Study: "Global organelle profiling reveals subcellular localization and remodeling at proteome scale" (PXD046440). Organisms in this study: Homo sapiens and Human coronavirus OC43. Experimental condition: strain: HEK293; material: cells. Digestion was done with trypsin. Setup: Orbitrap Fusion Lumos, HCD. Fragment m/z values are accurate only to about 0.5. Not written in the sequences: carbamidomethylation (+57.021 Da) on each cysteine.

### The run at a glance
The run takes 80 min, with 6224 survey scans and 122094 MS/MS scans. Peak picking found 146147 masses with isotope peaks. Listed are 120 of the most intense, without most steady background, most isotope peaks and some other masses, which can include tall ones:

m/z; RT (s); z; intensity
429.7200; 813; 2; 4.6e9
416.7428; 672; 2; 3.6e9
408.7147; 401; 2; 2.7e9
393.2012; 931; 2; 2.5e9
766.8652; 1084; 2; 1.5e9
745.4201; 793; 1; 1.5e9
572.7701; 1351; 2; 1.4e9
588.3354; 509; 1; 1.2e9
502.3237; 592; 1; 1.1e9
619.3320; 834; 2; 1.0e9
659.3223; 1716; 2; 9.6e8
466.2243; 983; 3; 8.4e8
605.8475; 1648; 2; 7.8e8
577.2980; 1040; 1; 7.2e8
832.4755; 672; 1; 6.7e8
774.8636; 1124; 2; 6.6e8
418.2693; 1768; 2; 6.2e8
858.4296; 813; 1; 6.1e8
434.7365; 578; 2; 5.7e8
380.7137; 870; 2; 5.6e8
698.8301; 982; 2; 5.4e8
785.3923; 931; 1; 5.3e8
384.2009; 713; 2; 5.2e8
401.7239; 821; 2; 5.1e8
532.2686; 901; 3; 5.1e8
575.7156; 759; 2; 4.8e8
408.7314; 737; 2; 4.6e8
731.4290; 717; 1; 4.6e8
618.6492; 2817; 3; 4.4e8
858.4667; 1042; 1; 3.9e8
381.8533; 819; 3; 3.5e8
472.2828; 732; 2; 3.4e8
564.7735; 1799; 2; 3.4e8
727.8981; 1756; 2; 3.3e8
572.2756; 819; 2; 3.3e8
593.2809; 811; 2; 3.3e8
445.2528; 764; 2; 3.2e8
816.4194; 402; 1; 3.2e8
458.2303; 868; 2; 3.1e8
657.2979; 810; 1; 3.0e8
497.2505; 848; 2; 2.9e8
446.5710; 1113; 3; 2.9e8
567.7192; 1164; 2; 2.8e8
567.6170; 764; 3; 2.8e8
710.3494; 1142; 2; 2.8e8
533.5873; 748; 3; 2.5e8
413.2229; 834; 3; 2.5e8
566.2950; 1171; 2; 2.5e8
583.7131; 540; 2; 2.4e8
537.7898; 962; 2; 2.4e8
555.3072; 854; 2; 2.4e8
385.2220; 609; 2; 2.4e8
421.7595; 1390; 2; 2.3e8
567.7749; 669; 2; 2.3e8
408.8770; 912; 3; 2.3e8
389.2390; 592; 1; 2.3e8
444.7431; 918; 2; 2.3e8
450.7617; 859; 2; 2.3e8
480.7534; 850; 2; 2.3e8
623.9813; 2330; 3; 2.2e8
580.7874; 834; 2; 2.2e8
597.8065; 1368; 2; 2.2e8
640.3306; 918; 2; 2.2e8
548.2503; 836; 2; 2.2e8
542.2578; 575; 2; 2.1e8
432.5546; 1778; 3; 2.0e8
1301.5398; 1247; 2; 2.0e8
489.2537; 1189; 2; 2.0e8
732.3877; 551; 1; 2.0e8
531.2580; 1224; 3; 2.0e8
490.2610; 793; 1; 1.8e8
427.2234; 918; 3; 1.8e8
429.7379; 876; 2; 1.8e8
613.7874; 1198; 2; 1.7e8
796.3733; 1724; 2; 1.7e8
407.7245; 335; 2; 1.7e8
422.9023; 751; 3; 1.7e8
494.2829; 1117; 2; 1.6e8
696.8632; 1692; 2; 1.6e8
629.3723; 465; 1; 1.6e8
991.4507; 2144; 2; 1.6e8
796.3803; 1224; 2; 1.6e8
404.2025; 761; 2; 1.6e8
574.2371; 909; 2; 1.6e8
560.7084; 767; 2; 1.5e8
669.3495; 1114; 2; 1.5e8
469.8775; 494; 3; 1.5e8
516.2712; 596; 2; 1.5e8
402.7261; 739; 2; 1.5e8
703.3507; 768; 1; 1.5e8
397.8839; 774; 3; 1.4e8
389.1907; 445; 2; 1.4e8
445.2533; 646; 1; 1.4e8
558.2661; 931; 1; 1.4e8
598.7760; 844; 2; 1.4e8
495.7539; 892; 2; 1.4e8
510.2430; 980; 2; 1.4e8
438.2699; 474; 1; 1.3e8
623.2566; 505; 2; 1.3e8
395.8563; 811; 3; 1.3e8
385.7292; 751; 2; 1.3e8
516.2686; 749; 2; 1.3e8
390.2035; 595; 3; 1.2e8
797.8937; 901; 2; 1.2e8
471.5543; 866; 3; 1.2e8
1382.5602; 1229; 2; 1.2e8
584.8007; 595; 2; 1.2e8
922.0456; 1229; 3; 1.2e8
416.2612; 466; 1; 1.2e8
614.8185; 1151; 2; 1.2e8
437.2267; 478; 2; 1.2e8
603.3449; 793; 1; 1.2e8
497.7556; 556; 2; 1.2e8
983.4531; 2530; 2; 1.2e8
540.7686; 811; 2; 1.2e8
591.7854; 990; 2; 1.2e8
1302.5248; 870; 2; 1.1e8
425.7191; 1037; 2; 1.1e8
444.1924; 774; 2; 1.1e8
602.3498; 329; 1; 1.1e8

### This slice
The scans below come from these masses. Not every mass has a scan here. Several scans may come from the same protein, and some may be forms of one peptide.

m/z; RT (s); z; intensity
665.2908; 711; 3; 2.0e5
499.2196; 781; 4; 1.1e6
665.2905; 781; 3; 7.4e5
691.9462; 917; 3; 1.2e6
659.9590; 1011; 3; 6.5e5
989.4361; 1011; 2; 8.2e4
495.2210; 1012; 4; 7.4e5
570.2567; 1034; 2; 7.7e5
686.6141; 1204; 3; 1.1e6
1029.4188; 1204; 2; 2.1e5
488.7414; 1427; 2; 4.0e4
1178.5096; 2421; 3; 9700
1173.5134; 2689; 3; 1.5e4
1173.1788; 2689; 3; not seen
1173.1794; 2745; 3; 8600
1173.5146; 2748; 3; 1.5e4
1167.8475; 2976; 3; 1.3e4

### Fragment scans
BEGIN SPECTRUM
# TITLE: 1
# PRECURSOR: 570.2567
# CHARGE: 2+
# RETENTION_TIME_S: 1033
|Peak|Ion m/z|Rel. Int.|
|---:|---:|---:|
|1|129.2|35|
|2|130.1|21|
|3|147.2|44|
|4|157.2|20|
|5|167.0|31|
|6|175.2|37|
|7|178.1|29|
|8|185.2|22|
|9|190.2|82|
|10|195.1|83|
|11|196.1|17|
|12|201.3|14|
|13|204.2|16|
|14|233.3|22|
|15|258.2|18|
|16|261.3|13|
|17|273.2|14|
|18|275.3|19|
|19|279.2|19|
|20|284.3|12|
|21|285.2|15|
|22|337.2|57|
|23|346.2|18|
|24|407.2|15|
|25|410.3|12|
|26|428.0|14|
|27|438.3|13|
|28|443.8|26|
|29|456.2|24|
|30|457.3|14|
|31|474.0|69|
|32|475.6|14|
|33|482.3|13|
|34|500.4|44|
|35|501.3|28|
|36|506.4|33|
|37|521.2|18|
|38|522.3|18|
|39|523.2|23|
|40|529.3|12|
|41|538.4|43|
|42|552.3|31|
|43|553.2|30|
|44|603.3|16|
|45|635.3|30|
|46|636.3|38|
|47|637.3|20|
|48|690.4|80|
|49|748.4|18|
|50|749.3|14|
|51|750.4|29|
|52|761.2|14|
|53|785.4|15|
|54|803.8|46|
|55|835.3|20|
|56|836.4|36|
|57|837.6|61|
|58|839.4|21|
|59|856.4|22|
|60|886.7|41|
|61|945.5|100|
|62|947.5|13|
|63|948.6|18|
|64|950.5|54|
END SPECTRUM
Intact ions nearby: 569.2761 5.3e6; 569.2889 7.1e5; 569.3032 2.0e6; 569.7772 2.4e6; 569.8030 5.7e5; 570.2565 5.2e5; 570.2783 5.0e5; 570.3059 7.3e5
Suggested sequence: [Acetyl]-M[Oxidation]M[Oxidation]LSEQAQK
Match probability: 99%
Fragment assignments: 129.2: y1-H2O | 147.2: y1 | 190.2: b1 | 258.2: y2-NH3 | 275.3: y2 | 337.2: b2 | 346.2: y3 | 603.3: y5 | 690.4: y6 | 950.5: y8

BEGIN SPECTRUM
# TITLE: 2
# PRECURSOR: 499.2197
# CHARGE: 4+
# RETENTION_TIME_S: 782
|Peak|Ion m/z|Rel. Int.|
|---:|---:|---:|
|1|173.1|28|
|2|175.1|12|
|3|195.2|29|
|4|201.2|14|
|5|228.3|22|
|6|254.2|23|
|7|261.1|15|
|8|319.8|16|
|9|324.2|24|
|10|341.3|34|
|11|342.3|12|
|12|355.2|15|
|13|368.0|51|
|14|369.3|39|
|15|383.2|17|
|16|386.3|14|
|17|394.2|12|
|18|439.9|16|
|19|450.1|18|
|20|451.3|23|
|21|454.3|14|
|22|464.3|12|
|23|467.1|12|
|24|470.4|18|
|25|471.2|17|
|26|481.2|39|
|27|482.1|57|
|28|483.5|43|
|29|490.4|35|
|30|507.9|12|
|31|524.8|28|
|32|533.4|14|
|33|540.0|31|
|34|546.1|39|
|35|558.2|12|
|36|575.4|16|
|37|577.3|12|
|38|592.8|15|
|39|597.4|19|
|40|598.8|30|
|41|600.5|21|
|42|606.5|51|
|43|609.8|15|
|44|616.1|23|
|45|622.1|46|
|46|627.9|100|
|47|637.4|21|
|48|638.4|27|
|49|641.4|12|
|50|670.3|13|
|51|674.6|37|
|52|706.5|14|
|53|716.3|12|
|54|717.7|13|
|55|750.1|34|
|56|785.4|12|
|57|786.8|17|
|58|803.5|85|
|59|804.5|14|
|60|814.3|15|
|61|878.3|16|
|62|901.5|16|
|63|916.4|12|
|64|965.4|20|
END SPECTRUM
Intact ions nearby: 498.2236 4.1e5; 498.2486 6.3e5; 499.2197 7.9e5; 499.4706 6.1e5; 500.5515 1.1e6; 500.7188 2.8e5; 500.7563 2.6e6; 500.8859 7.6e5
Suggested sequence: LSSAHSMSDLSGSHM[Oxidation]SSEK
Match probability: 99%
Fragment assignments: 173.1: a2 | 201.2: b2 | 341.3: b4-H2O | 368.0: y6++ | 439.9: y8++ | 450.1: y4 | 483.5: y9++ | 540.0: y10++ | 546.1: y15+++ | 597.4: y5 or y11++ | 598.8: y17+++ | 627.9: y18+++ | 706.5: y13++ | 716.3: y6-H2O | 750.1: y14++ | 878.3: y8 | 916.4: b9 | 965.4: y9

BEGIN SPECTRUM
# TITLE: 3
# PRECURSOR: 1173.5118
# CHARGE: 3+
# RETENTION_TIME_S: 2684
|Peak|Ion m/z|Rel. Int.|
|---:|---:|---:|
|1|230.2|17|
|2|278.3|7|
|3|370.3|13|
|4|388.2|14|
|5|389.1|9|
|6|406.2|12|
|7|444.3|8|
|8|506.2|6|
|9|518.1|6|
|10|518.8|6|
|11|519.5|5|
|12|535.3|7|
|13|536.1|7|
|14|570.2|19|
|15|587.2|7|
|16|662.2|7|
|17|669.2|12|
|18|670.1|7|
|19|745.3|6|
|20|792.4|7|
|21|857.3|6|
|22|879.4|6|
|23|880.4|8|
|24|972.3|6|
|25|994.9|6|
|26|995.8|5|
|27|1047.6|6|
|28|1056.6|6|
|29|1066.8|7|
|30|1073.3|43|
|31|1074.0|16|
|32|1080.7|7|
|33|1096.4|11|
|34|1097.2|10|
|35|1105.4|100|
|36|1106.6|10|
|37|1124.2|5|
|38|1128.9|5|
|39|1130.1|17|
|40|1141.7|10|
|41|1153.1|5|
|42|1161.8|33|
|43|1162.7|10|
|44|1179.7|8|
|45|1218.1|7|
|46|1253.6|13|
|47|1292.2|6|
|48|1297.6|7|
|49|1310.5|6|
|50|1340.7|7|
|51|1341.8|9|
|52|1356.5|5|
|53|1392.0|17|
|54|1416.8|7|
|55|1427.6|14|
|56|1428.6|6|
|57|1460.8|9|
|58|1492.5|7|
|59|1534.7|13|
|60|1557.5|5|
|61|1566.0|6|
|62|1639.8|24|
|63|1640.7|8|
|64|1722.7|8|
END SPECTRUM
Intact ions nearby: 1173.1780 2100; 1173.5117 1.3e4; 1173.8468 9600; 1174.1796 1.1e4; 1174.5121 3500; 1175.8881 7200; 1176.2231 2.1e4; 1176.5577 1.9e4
Suggested sequence: NDGTFSDTSSAIIPSTHM[Oxidation]PDANSEFSSGEIQMK with an M+1 precursor
Match probability: 45%
Next best: N[Deamidated]DGTFSDTSSAIIPSTHM[Oxidation]PDANSEFSSGEIQMK - 5%
Fragment assignments under the best match: 230.2: b2 | 278.3: y2 | 370.3: b4-H2O | 388.2: b4 or y3-H2O | 406.2: y3 | 519.5: y4 | 535.3: b5 | 792.4: y7 | 879.4: y8 | 1047.6: y19-H2O++ | 1056.6: y19++ | 1073.3: b21-NH3++ | 1096.4: y20-H2O++ or y20-NH3++ | 1105.4: y20++ | 1161.8: y21++ | 1218.1: y22++ | 1253.6: y23++ | 1340.7: y25++ | 1356.5: y12 | 1427.6: y13 | 1428.6: y13 iso1 | 1492.5: y28++ | 1566.0: y29++ | 1639.8: y15 | 1640.7: y15 iso1

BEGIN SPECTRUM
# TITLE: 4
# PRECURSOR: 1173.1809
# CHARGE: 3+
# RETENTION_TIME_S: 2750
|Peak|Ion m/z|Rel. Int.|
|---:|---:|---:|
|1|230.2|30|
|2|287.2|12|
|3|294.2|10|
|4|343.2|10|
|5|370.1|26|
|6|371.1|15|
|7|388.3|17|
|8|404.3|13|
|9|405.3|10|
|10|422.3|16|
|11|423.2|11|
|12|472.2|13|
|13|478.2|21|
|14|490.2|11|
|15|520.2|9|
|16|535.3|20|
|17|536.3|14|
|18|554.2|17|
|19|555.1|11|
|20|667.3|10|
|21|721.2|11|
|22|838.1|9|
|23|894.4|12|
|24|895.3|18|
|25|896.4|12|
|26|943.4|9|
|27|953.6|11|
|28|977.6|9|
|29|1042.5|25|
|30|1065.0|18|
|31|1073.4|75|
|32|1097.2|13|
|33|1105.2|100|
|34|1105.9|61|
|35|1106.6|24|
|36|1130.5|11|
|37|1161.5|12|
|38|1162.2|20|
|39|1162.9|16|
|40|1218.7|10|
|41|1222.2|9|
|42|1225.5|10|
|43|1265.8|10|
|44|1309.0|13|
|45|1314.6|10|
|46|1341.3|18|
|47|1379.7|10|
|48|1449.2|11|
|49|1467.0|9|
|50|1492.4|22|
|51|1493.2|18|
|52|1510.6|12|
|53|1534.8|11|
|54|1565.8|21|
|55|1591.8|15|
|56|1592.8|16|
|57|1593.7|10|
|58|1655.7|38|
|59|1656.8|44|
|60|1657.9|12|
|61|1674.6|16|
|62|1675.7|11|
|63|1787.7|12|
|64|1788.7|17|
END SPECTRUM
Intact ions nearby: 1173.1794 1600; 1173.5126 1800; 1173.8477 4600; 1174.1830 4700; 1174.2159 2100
Suggested sequence: NDGTFSDTSSAIIPSTHMPDANSEFSSGEIQM[Oxidation]K
Match probability: 99%
Fragment assignments: 230.2: b2 | 287.2: b3 | 294.2: y2 | 370.1: b4-H2O | 388.3: b4 | 404.3: y3-H2O | 422.3: y3 | 535.3: y4 or b5 | 721.2: y6 | 894.4: y25+++ or y16++ | 895.3: y8 | 896.4: y8 iso1 | 953.6: y17-H2O++ | 1042.5: y9 | 1073.4: b21++ | 1105.2: y20++ | 1130.5: b22++ | 1161.5: y21++ | 1492.4: y28++ or b29++ | 1565.8: y29++ | 1655.7: y15 | 1656.8: y15 iso1

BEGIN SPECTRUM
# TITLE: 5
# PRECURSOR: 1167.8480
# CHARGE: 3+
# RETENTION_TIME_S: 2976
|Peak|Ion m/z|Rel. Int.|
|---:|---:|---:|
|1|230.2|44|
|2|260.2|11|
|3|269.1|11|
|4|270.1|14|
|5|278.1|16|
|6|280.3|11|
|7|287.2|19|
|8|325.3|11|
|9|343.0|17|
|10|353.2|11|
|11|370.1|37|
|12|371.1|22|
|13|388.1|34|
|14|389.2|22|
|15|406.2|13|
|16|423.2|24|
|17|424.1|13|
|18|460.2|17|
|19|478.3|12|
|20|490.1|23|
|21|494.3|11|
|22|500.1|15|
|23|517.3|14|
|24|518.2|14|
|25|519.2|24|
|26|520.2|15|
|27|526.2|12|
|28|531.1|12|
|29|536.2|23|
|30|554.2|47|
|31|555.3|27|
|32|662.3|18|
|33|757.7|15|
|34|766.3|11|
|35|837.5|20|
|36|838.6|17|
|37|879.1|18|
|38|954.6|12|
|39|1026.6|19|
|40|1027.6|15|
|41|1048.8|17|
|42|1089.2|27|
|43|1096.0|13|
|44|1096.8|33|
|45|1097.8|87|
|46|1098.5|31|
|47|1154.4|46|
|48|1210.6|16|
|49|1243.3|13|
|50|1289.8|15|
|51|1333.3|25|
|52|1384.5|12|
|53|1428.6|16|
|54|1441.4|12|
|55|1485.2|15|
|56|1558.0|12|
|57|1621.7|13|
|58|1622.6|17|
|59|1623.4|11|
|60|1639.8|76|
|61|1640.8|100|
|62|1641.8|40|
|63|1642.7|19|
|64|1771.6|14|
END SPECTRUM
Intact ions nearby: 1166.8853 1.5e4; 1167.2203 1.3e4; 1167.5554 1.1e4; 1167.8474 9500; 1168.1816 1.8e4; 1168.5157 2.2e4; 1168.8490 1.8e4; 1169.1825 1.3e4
Relative to scan 4, the neutral mass is about 16.00 Da lighter. The peaks in common include that scan's b2, b3 and b4. Moved by the same mass, divided by the ion's charge: that scan's y2 to 278.1, y3 to 406.2, y9 to 1026.6, y15 to 1639.8, y20++ to 1096.8.
Suggested sequence: NDGTFSDTSSAIIPSTHMPDANSEFSSGEIQMK
Match probability: 90%
Fragment assignments: 230.2: b2 | 260.2: y2-H2O or y4++ | 269.1: b3-H2O | 270.1: b3-NH3 | 278.1: y2 | 287.2: b3 | 353.2: y6++ | 370.1: b4-H2O | 388.1: b4 | 406.2: y3 | 517.3: b5-H2O | 519.2: y4 | 954.6: y17++ | 1026.6: y9 | 1027.6: y9 iso1 | 1048.8: y19++ | 1096.8: y20++ | 1558.0: y29++ | 1621.7: y15-H2O | 1639.8: y15

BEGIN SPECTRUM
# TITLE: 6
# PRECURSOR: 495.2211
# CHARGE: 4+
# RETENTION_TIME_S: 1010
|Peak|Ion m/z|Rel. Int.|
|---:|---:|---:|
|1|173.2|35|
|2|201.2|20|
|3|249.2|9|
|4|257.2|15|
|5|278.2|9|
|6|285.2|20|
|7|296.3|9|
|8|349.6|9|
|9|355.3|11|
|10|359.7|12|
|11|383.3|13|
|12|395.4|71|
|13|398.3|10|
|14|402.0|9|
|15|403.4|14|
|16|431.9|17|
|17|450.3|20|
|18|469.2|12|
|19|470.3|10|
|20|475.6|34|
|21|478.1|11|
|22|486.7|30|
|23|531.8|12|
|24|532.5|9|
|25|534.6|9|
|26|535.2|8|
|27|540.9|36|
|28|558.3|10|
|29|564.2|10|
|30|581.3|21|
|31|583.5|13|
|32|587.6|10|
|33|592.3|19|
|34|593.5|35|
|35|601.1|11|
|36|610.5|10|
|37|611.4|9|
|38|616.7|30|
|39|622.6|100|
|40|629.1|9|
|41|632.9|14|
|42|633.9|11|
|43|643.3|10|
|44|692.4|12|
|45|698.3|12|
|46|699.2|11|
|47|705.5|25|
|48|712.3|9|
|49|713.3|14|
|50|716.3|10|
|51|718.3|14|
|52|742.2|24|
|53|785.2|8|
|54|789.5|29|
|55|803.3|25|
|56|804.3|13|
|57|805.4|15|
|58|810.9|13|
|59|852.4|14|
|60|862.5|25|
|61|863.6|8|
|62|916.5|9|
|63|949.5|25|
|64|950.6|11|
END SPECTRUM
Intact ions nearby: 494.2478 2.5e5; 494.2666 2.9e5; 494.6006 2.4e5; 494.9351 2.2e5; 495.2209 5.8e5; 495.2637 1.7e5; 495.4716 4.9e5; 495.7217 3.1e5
Against scan 2, this peptide measures about 15.99 Da lighter. Shared peaks include scan 2's b2 and y4. Moved by the same mass, divided by the ion's charge: that scan's y8 to 862.5, y8++ to 431.9, y9 to 949.5, y9++ to 475.6, y10++ to 531.8.
Suggested sequence: LSSAHSMSDLSGSHMSSEK
Match probability: 99%
Fragment assignments: 173.2: a2 | 201.2: b2 | 403.4: y7++ | 431.9: y8++ | 450.3: y4 | 475.6: y9++ | 531.8: y10++ | 540.9: y15+++ | 581.3: y5 | 593.5: y17+++ | 622.6: y18+++ | 632.9: y12++ | 718.3: y6 | 805.4: y7 | 862.5: y8 | 863.6: y8 iso1 | 916.5: b9 or b18++ | 949.5: y9 | 950.6: y9 iso1

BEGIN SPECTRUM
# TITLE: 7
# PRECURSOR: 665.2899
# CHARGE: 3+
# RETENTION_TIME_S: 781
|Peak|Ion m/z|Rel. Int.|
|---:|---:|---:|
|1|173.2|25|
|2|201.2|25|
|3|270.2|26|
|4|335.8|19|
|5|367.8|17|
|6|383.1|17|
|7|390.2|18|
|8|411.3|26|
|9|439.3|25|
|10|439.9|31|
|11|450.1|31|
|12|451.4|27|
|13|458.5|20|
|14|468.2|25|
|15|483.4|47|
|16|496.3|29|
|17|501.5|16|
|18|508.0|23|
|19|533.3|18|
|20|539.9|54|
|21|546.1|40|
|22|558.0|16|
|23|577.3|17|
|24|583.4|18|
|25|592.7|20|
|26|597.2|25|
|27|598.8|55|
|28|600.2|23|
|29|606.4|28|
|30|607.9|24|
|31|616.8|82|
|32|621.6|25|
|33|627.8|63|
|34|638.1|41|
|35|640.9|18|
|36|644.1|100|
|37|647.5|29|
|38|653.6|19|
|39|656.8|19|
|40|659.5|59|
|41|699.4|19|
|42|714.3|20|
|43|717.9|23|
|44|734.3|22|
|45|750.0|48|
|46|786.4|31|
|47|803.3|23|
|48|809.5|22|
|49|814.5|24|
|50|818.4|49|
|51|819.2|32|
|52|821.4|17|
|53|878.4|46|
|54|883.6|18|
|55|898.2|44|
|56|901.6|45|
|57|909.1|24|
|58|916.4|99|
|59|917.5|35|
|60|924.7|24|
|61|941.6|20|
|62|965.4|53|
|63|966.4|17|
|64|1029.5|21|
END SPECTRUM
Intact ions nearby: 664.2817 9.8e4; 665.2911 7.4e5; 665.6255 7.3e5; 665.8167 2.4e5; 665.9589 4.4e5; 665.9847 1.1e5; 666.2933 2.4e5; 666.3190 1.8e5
Same neutral mass as scan 2, in a different charge state and at about the same time. Shared peaks include that scan's y8++, y9, y9++, y10++, y14++, y15+++, y17+++ and y18+++.
Suggested sequence: LSSAHSMSDLSGSHM[Oxidation]SSEK
Match probability: 99%
Fragment assignments: 173.2: a2 | 201.2: b2 | 270.2: b3-H2O | 367.8: y6++ | 411.3: y7++ | 439.9: y8++ | 450.1: y4 | 483.4: y9++ | 496.3: b5 | 539.9: y10++ | 546.1: y15+++ | 583.4: b6 | 597.2: y5 or y11++ | 598.8: y17+++ | 616.8: b18+++ | 627.8: y18+++ | 640.9: y12++ | 659.5: precursor-H2O+++ | 699.4: b14++ | 714.3: b7 | 734.3: y6 | 750.0: y14++ | 809.5: y15-H2O++ | 818.4: y15++ | 821.4: y7 | 878.4: y8 | 916.4: b9 | 917.5: b9 iso1 | 924.7: b18++ | 965.4: y9 | 966.4: y9 iso1 | 1029.5: b10

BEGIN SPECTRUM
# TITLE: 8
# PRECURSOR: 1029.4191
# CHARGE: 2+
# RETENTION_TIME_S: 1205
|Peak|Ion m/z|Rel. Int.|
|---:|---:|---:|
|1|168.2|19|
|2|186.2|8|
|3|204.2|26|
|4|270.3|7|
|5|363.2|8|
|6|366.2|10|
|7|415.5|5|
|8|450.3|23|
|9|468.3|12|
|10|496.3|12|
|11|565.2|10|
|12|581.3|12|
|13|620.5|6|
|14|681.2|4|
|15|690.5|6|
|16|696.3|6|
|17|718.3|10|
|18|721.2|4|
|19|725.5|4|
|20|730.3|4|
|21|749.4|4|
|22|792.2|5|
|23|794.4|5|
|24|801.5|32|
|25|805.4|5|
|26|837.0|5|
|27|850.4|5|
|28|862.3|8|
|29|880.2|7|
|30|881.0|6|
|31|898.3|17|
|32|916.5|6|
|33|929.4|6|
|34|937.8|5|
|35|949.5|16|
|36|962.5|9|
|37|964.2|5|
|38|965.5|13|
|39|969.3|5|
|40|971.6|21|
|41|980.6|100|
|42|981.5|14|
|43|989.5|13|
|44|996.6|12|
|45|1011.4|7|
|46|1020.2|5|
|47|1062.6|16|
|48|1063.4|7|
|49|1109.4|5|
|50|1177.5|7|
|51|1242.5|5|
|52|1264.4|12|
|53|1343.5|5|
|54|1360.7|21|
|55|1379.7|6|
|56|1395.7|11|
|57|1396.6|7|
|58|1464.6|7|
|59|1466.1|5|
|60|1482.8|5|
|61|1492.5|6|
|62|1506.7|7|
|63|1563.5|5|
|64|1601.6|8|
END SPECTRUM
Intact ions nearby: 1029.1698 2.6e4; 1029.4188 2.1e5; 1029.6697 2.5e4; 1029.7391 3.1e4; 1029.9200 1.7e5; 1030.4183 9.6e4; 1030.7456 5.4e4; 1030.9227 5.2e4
Against scan 6, the neutral mass is about 79.97 Da heavier. The peaks in common include that scan's y4, y5, y6, y7, y8 and y9.
Suggested sequence: LSSAHS[Phospho]MSDLSGSHMSSEK
Match probability: 95%
Fragment assignments: 270.3: b3-H2O | 363.2: y3 | 450.3: y4 | 468.3: a5 | 496.3: b5 | 565.2: b6-H3PO4 | 581.3: y5 | 690.5: b14-H3PO4++ | 696.3: b7-H3PO4 | 718.3: y6 | 794.4: b7 | 801.5: y15-H3PO4++ | 805.4: y7 | 837.0: y16-H3PO4++ | 850.4: y15++ | 862.3: y8 | 898.3: b9-H3PO4 | 929.4: y17++ | 949.5: y9 | 980.6: precursor-H3PO4++ | 996.6: b9 | 1011.4: b10-H3PO4 | 1062.6: y10 | 1063.4: y10 iso1 | 1109.4: b10 | 1177.5: y11 | 1242.5: b13-H3PO4 | 1379.7: b14-H3PO4 | 1395.7: y13 | 1396.6: y13 iso1 | 1464.6: y14-H3PO4 | 1601.6: y15-H3PO4

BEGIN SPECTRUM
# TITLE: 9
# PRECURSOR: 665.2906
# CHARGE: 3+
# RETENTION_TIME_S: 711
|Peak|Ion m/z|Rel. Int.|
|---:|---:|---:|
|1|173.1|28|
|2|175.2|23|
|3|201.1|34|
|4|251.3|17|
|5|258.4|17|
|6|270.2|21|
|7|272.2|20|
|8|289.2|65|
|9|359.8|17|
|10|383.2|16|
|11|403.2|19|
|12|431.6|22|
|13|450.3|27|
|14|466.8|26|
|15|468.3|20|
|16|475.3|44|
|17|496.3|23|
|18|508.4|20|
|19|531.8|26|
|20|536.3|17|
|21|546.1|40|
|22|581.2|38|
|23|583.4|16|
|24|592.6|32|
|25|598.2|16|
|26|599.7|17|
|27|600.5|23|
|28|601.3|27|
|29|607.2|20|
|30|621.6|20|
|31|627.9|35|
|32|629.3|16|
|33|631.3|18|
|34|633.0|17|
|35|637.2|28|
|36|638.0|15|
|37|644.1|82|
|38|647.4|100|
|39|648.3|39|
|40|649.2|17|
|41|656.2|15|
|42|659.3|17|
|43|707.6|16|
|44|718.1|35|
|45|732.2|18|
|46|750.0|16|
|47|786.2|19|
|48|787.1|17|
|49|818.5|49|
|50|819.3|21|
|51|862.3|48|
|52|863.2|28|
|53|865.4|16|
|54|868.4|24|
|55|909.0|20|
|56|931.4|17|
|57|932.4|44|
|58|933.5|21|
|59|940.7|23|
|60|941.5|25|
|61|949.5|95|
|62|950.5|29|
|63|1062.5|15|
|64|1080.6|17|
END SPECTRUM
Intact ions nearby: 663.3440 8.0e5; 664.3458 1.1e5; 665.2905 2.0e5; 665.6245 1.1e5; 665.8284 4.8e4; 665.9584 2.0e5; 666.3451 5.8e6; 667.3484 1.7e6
Same neutral mass as scan 2, in a different charge state. A modification may sit on another residue here, which would move the fragments between the two sites. Shared peaks include that scan's b2, y4, y14++, y15+++ and y18+++.
Suggested sequence: LSSAHSM[Oxidation]SDLSGSHMSSEK
Match probability: 99%
Fragment assignments: 173.1: a2 | 201.1: b2 | 270.2: b3-H2O | 359.8: y6++ | 403.2: y7++ | 450.3: y4 | 468.3: a5 | 475.3: y9++ | 496.3: b5 | 531.8: y10++ | 546.1: y15+++ | 581.2: y5 | 583.4: b6 | 627.9: y18+++ | 633.0: y12++ | 659.3: precursor-H2O+++ | 707.6: b14++ | 718.1: y6 | 750.0: y14++ | 818.5: y15++ | 862.3: y8 | 863.2: y8 iso1 | 932.4: b9 | 933.5: b9 iso1 | 949.5: y9 | 950.5: y9 iso1 | 1062.5: y10

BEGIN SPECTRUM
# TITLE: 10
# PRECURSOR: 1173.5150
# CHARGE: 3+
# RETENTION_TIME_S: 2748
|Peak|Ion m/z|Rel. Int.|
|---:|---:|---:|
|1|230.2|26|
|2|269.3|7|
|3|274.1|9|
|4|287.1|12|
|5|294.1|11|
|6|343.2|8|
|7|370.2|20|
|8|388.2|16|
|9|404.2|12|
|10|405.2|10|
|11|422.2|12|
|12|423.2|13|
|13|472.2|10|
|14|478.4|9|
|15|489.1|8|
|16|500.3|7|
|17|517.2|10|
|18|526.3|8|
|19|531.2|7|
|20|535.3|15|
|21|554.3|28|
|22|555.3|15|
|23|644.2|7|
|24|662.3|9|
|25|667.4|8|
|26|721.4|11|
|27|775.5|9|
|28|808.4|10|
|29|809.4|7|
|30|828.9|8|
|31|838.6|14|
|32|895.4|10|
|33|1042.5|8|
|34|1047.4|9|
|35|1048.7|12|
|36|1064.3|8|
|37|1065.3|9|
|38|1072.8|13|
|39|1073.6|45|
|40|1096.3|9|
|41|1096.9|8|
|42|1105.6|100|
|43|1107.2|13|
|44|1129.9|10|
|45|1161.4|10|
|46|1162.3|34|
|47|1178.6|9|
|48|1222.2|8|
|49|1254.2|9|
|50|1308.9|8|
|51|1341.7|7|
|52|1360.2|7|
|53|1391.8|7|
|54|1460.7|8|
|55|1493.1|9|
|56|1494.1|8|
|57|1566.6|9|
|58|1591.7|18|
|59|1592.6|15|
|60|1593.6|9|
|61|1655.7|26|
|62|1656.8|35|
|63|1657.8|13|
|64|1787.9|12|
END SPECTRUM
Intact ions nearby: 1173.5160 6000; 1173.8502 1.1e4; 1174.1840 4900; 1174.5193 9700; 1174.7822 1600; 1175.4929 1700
Compared with scan 4, this peptide measures about 1.00 Da heavier. The peaks in common include that scan's b4, b21++, y2, y3, y6, y8, y9 and y20++.
Suggested sequence: NDGTFSDTSSAIIPSTHMPDAN[Deamidated]SEFSSGEIQM[Oxidation]K
Match probability: 85%
Fragment assignments: 230.2: b2 | 269.3: b3-H2O | 287.1: b3 | 294.1: y2 | 370.2: b4-H2O | 388.2: b4 | 404.2: y3-H2O | 422.2: y3 | 517.2: b5-H2O or y4-H2O | 535.3: y4 or b5 | 721.4: y6 | 808.4: y7 | 828.9: y15++ | 895.4: y8 | 1042.5: y9 | 1073.6: b21++ | 1105.6: y20++ | 1162.3: y21++ | 1178.6: b12-H2O | 1254.2: y23++ | 1391.8: y26++ | 1566.6: y29++ | 1656.8: y15 | 1657.8: y15 iso1 | 1787.9: y16

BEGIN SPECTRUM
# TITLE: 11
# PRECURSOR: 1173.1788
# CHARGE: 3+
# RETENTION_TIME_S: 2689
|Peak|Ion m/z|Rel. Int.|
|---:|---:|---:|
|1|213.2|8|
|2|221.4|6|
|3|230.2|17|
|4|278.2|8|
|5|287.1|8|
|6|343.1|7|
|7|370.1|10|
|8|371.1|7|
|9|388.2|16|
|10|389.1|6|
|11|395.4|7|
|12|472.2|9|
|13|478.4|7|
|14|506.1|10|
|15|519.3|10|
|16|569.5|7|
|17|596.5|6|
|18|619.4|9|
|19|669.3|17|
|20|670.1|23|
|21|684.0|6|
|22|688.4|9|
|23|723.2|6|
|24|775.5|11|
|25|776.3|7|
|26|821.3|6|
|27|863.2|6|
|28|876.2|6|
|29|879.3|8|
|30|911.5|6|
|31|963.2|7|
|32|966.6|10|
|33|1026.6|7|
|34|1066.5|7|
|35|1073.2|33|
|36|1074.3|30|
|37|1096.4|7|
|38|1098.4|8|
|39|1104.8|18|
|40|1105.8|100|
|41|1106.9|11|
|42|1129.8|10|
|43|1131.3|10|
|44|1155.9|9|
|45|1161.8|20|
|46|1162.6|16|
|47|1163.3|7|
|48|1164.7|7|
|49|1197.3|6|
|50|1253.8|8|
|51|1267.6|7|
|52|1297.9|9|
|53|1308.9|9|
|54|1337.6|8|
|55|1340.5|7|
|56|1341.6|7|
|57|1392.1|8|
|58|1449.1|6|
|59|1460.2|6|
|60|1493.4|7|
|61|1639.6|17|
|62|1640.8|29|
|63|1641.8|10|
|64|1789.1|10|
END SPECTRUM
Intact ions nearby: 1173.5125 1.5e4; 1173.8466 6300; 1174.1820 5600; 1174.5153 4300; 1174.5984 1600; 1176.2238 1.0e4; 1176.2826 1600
Same precursor as scan 4. A modification may sit on another residue here, which would move the fragments between the two sites. The peaks in common include that scan's b2, b3, b4, y20++ and y21++.
Suggested sequence: NDGTFSDTSSAIIPSTHM[Oxidation]PDANSEFSSGEIQMK
Match probability: 90%
Fragment assignments: 213.2: b2-NH3 | 230.2: b2 | 278.2: y2 | 287.1: b3 | 370.1: b4-H2O | 388.2: b4 | 519.3: y4 | 688.4: y6-NH3 | 775.5: y7-NH3 | 776.3: y7-NH3 iso1 | 821.3: b8-NH3 | 879.3: y8 | 1026.6: y9 | 1066.5: b11-NH3 | 1104.8: y20++ | 1161.8: y21++ | 1253.8: y23++ | 1449.1: y27++ | 1639.6: y15

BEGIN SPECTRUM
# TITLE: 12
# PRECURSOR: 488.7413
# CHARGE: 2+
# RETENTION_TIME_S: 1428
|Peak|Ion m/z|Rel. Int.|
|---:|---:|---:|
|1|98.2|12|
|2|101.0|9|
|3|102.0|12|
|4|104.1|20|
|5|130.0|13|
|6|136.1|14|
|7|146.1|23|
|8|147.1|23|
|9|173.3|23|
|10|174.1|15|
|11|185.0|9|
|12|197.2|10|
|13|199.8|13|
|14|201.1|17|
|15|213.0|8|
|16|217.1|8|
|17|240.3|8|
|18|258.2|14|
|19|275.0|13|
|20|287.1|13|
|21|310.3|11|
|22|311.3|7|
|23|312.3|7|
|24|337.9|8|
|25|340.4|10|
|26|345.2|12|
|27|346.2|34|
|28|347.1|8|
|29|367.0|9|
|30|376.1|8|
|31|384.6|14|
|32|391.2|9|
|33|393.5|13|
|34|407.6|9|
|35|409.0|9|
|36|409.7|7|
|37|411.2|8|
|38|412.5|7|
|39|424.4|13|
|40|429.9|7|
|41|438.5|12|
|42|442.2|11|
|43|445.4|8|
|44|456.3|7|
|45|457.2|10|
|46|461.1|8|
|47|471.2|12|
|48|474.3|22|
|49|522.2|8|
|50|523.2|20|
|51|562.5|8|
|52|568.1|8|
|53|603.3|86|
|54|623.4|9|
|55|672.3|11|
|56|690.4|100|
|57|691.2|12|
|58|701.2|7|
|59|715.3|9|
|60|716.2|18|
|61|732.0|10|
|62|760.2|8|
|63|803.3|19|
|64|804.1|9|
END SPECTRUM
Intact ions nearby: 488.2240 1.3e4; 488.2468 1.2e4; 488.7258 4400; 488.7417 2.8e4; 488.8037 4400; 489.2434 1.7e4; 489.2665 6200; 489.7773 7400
Compared with scan 1, this peptide measures about 163.03 Da lighter. Shared peaks include that scan's y1, y3, y5 and y6.
Suggested sequence: [Acetyl]-MLSEQAQK
Match probability: 99%
Fragment assignments: 104.1: imm. M | 146.1: a1 | 147.1: y1 | 258.2: y2-NH3 | 287.1: b2 | 346.2: y3 | 456.3: y4-H2O | 457.2: y4-NH3 | 474.3: y4 | 603.3: y5 | 690.4: y6 | 691.2: y6 iso1 | 803.3: y7

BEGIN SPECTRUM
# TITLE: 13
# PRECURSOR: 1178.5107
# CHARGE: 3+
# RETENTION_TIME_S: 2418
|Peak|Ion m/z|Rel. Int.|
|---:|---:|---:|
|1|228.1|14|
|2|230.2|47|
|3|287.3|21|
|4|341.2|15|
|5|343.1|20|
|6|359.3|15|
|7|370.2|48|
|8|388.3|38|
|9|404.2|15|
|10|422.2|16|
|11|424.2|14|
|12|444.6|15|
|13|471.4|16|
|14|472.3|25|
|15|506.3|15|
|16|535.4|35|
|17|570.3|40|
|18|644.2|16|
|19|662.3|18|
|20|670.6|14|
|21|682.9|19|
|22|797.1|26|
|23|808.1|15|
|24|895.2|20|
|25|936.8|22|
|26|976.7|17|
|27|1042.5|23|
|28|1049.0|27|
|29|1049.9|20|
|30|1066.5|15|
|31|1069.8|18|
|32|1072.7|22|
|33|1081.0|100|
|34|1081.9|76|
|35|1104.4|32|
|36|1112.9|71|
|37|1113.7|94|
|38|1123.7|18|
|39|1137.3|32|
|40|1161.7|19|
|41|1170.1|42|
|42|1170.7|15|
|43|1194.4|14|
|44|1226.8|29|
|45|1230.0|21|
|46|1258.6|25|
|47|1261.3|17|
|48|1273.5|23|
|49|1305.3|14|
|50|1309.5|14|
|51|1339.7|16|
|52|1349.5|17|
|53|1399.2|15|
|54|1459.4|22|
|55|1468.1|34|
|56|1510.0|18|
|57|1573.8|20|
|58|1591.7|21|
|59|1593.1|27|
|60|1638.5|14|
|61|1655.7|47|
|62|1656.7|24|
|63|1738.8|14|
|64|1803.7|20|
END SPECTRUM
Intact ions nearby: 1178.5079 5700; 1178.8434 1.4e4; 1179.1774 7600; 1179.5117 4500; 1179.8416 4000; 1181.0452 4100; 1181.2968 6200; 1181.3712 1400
Relative to scan 4, this peptide measures about 15.99 Da heavier. The peaks in common include that scan's b2, b3, b4, y3, y9 and y15. Moved by the same mass, divided by the ion's charge: scan 4's y20++ to 1112.9, y29++ to 1573.8.
Suggested sequence: NDGTFSDTSSAIIPSTHM[Oxidation]PDANSEFSSGEIQM[Oxidation]K
Match probability: 90%
Fragment assignments: 230.2: b2 | 287.3: b3 | 370.2: b4-H2O | 388.3: b4 | 404.2: y3-H2O | 422.2: y3 | 535.4: y4 | 1042.5: y9 | 1066.5: b11-NH3 | 1072.7: b21-H2O++ | 1112.9: y20++ | 1258.6: y11 | 1305.3: y24++ | 1309.5: b13 | 1339.7: y25-H2O++ | 1399.2: y26++ | 1573.8: y29++ | 1655.7: y15 | 1656.7: y15 iso1

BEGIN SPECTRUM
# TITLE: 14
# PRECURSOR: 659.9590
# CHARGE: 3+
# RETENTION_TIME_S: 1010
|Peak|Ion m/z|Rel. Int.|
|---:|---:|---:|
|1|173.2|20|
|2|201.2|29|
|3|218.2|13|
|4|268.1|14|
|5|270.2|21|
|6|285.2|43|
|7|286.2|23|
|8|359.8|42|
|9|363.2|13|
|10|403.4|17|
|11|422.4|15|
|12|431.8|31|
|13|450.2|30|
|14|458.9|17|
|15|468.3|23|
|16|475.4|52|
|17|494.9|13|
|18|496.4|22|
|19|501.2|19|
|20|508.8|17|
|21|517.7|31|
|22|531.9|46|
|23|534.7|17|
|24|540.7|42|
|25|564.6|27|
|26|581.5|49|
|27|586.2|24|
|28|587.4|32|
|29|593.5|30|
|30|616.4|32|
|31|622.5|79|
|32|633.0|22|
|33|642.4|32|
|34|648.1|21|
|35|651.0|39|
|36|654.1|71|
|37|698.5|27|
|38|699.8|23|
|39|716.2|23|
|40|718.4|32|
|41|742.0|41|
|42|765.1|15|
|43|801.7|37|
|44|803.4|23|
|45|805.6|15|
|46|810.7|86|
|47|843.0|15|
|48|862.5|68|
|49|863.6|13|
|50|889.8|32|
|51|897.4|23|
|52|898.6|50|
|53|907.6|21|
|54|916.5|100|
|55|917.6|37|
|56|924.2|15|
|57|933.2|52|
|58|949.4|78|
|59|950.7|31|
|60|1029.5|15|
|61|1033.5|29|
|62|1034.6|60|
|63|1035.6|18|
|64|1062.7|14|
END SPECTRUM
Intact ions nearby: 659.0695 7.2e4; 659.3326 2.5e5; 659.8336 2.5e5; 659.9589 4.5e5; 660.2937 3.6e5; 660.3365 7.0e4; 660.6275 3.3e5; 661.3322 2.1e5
Same neutral mass as scan 6, in a different charge state and at about the same time. The peaks in common include scan 6's y8, y8++, y9, y9++, y10++, y12++, y15+++ and y17+++.
Suggested sequence: LSSAHSMSDLSGSHMSSEK
Match probability: 99%
Fragment assignments: 173.2: a2 | 201.2: b2 | 270.2: b3-H2O | 359.8: y6++ | 363.2: y3 | 403.4: y7++ | 431.8: y8++ | 450.2: y4 | 458.9: b9++ | 468.3: a5 | 475.4: y9++ | 496.4: b5 | 531.9: y10++ | 540.7: y15+++ | 564.6: y16+++ | 581.5: y5 | 587.4: b12++ | 593.5: y17+++ | 633.0: y12++ | 654.1: precursor-H2O+++ | 698.5: y13++ | 699.8: b14++ | 718.4: y6 | 742.0: y14++ | 765.1: b15++ | 805.6: y7 | 810.7: y15++ | 843.0: b17-H2O++ | 862.5: y8 | 863.6: y8 iso1 | 889.8: y17++ | 907.6: b18-H2O++ | 916.5: b9 or b18++ | 933.2: y18++ | 949.4: y9 | 1029.5: b10 | 1062.7: y10

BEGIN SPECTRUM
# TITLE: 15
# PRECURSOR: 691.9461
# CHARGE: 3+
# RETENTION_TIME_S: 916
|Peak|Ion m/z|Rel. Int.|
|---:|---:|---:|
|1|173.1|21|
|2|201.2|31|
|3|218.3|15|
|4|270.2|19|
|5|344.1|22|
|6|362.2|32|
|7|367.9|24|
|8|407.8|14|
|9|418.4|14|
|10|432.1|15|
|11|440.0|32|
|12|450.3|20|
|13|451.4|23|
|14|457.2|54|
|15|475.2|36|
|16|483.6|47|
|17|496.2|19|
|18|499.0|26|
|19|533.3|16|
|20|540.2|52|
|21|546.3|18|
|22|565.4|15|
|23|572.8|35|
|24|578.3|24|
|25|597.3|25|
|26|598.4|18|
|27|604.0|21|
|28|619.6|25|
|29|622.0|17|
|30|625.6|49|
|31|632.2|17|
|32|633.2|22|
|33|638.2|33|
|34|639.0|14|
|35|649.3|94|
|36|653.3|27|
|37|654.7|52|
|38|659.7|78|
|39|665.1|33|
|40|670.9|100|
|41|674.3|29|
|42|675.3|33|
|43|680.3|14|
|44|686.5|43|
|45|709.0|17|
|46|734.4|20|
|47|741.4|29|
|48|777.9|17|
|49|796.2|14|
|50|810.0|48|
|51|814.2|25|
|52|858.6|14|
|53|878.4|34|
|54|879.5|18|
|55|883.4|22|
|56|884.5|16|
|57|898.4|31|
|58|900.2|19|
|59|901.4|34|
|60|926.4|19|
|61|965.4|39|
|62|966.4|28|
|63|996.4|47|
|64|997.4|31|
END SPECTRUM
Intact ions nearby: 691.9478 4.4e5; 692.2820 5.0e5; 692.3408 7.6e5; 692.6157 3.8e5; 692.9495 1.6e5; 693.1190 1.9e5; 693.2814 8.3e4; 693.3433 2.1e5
Against scan 8, the neutral mass is about 15.99 Da heavier. The peaks in common include scan 8's b5, b9 and y4. Shifted by that mass, divided by the ion's charge: scan 8's y5 to 597.3, y6 to 734.4, y8 to 878.4, y9 to 965.4, y15++ to 858.6.
Suggested sequence: LSSAHSMS[Phospho]DLSGSHM[Oxidation]SSEK
Match probability: 50%
Next best: LSSAHS[Phospho]MSDLSGSHM[Oxidation]SSEK - 35%; LSS[Phospho]AHSMSDLSGSHM[Oxidation]SSEK - 5%
Fragment assignments under the best match: 173.1: a2 | 201.2: b2 | 270.2: b3-H2O | 367.9: y6++ | 440.0: y8++ | 450.3: y4 | 483.6: y9++ | 496.2: b5 | 499.0: b9++ | 546.3: b10-H2O++ | 572.8: y15+++ | 578.3: b12-H3PO4++ | 597.3: y5 | 622.0: b13-H3PO4++ | 625.6: y17+++ | 654.7: y18+++ | 659.7: precursor-H3PO4+++ | 670.9: b13++ | 734.4: y6 | 858.6: y15++ | 878.4: y8 | 879.5: y8 iso1 | 898.4: b9-H3PO4 | 900.2: b17++ | 965.4: y9 | 966.4: y9 iso1 | 996.4: b9 | 997.4: b9 iso1

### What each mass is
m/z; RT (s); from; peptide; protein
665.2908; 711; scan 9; LSSAHSM[Oxidation]SDLSGSHMSSEK; RAB11FIP2
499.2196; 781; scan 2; LSSAHSMSDLSGSHM[Oxidation]SSEK; RAB11FIP2
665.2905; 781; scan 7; LSSAHSMSDLSGSHM[Oxidation]SSEK; RAB11FIP2
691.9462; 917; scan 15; LSSAHSMS[Phospho]DLSGSHM[Oxidation]SSEK (site uncertain); RAB11FIP2
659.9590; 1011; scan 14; LSSAHSMSDLSGSHMSSEK; RAB11FIP2
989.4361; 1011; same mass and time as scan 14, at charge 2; LSSAHSMSDLSGSHMSSEK; RAB11FIP2
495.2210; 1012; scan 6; LSSAHSMSDLSGSHMSSEK; RAB11FIP2
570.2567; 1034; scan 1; [Acetyl]-M[Oxidation]M[Oxidation]LSEQAQK; RAB11FIP2
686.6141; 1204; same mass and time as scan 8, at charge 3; LSSAHS[Phospho]MSDLSGSHMSSEK; RAB11FIP2
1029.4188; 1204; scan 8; LSSAHS[Phospho]MSDLSGSHMSSEK; RAB11FIP2
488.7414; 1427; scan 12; [Acetyl]-MLSEQAQK; RAB11FIP2
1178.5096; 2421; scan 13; NDGTFSDTSSAIIPSTHM[Oxidation]PDANSEFSSGEIQM[Oxidation]K; RAB11FIP2
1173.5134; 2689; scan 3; NDGTFSDTSSAIIPSTHM[Oxidation]PDANSEFSSGEIQMK with an M+1 precursor (only a guess); RAB11FIP2, if the peptide is right
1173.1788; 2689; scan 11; NDGTFSDTSSAIIPSTHM[Oxidation]PDANSEFSSGEIQMK; RAB11FIP2
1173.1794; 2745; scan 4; NDGTFSDTSSAIIPSTHMPDANSEFSSGEIQM[Oxidation]K; RAB11FIP2
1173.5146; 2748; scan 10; NDGTFSDTSSAIIPSTHMPDAN[Deamidated]SEFSSGEIQM[Oxidation]K; RAB11FIP2
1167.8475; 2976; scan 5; NDGTFSDTSSAIIPSTHMPDANSEFSSGEIQMK; RAB11FIP2

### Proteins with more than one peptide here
- Scans 1, 2, 4, 5, 6, 7, 8, 9, 10, 11, 12, 13, 14 and 15: 4 peptides of Rab11 family-interacting protein 2 (RAB11FIP2, Q7L804). These scans cover residues 1-9, 176-208 and 222-240 of its 512 residues. Scan 3 may belong here too.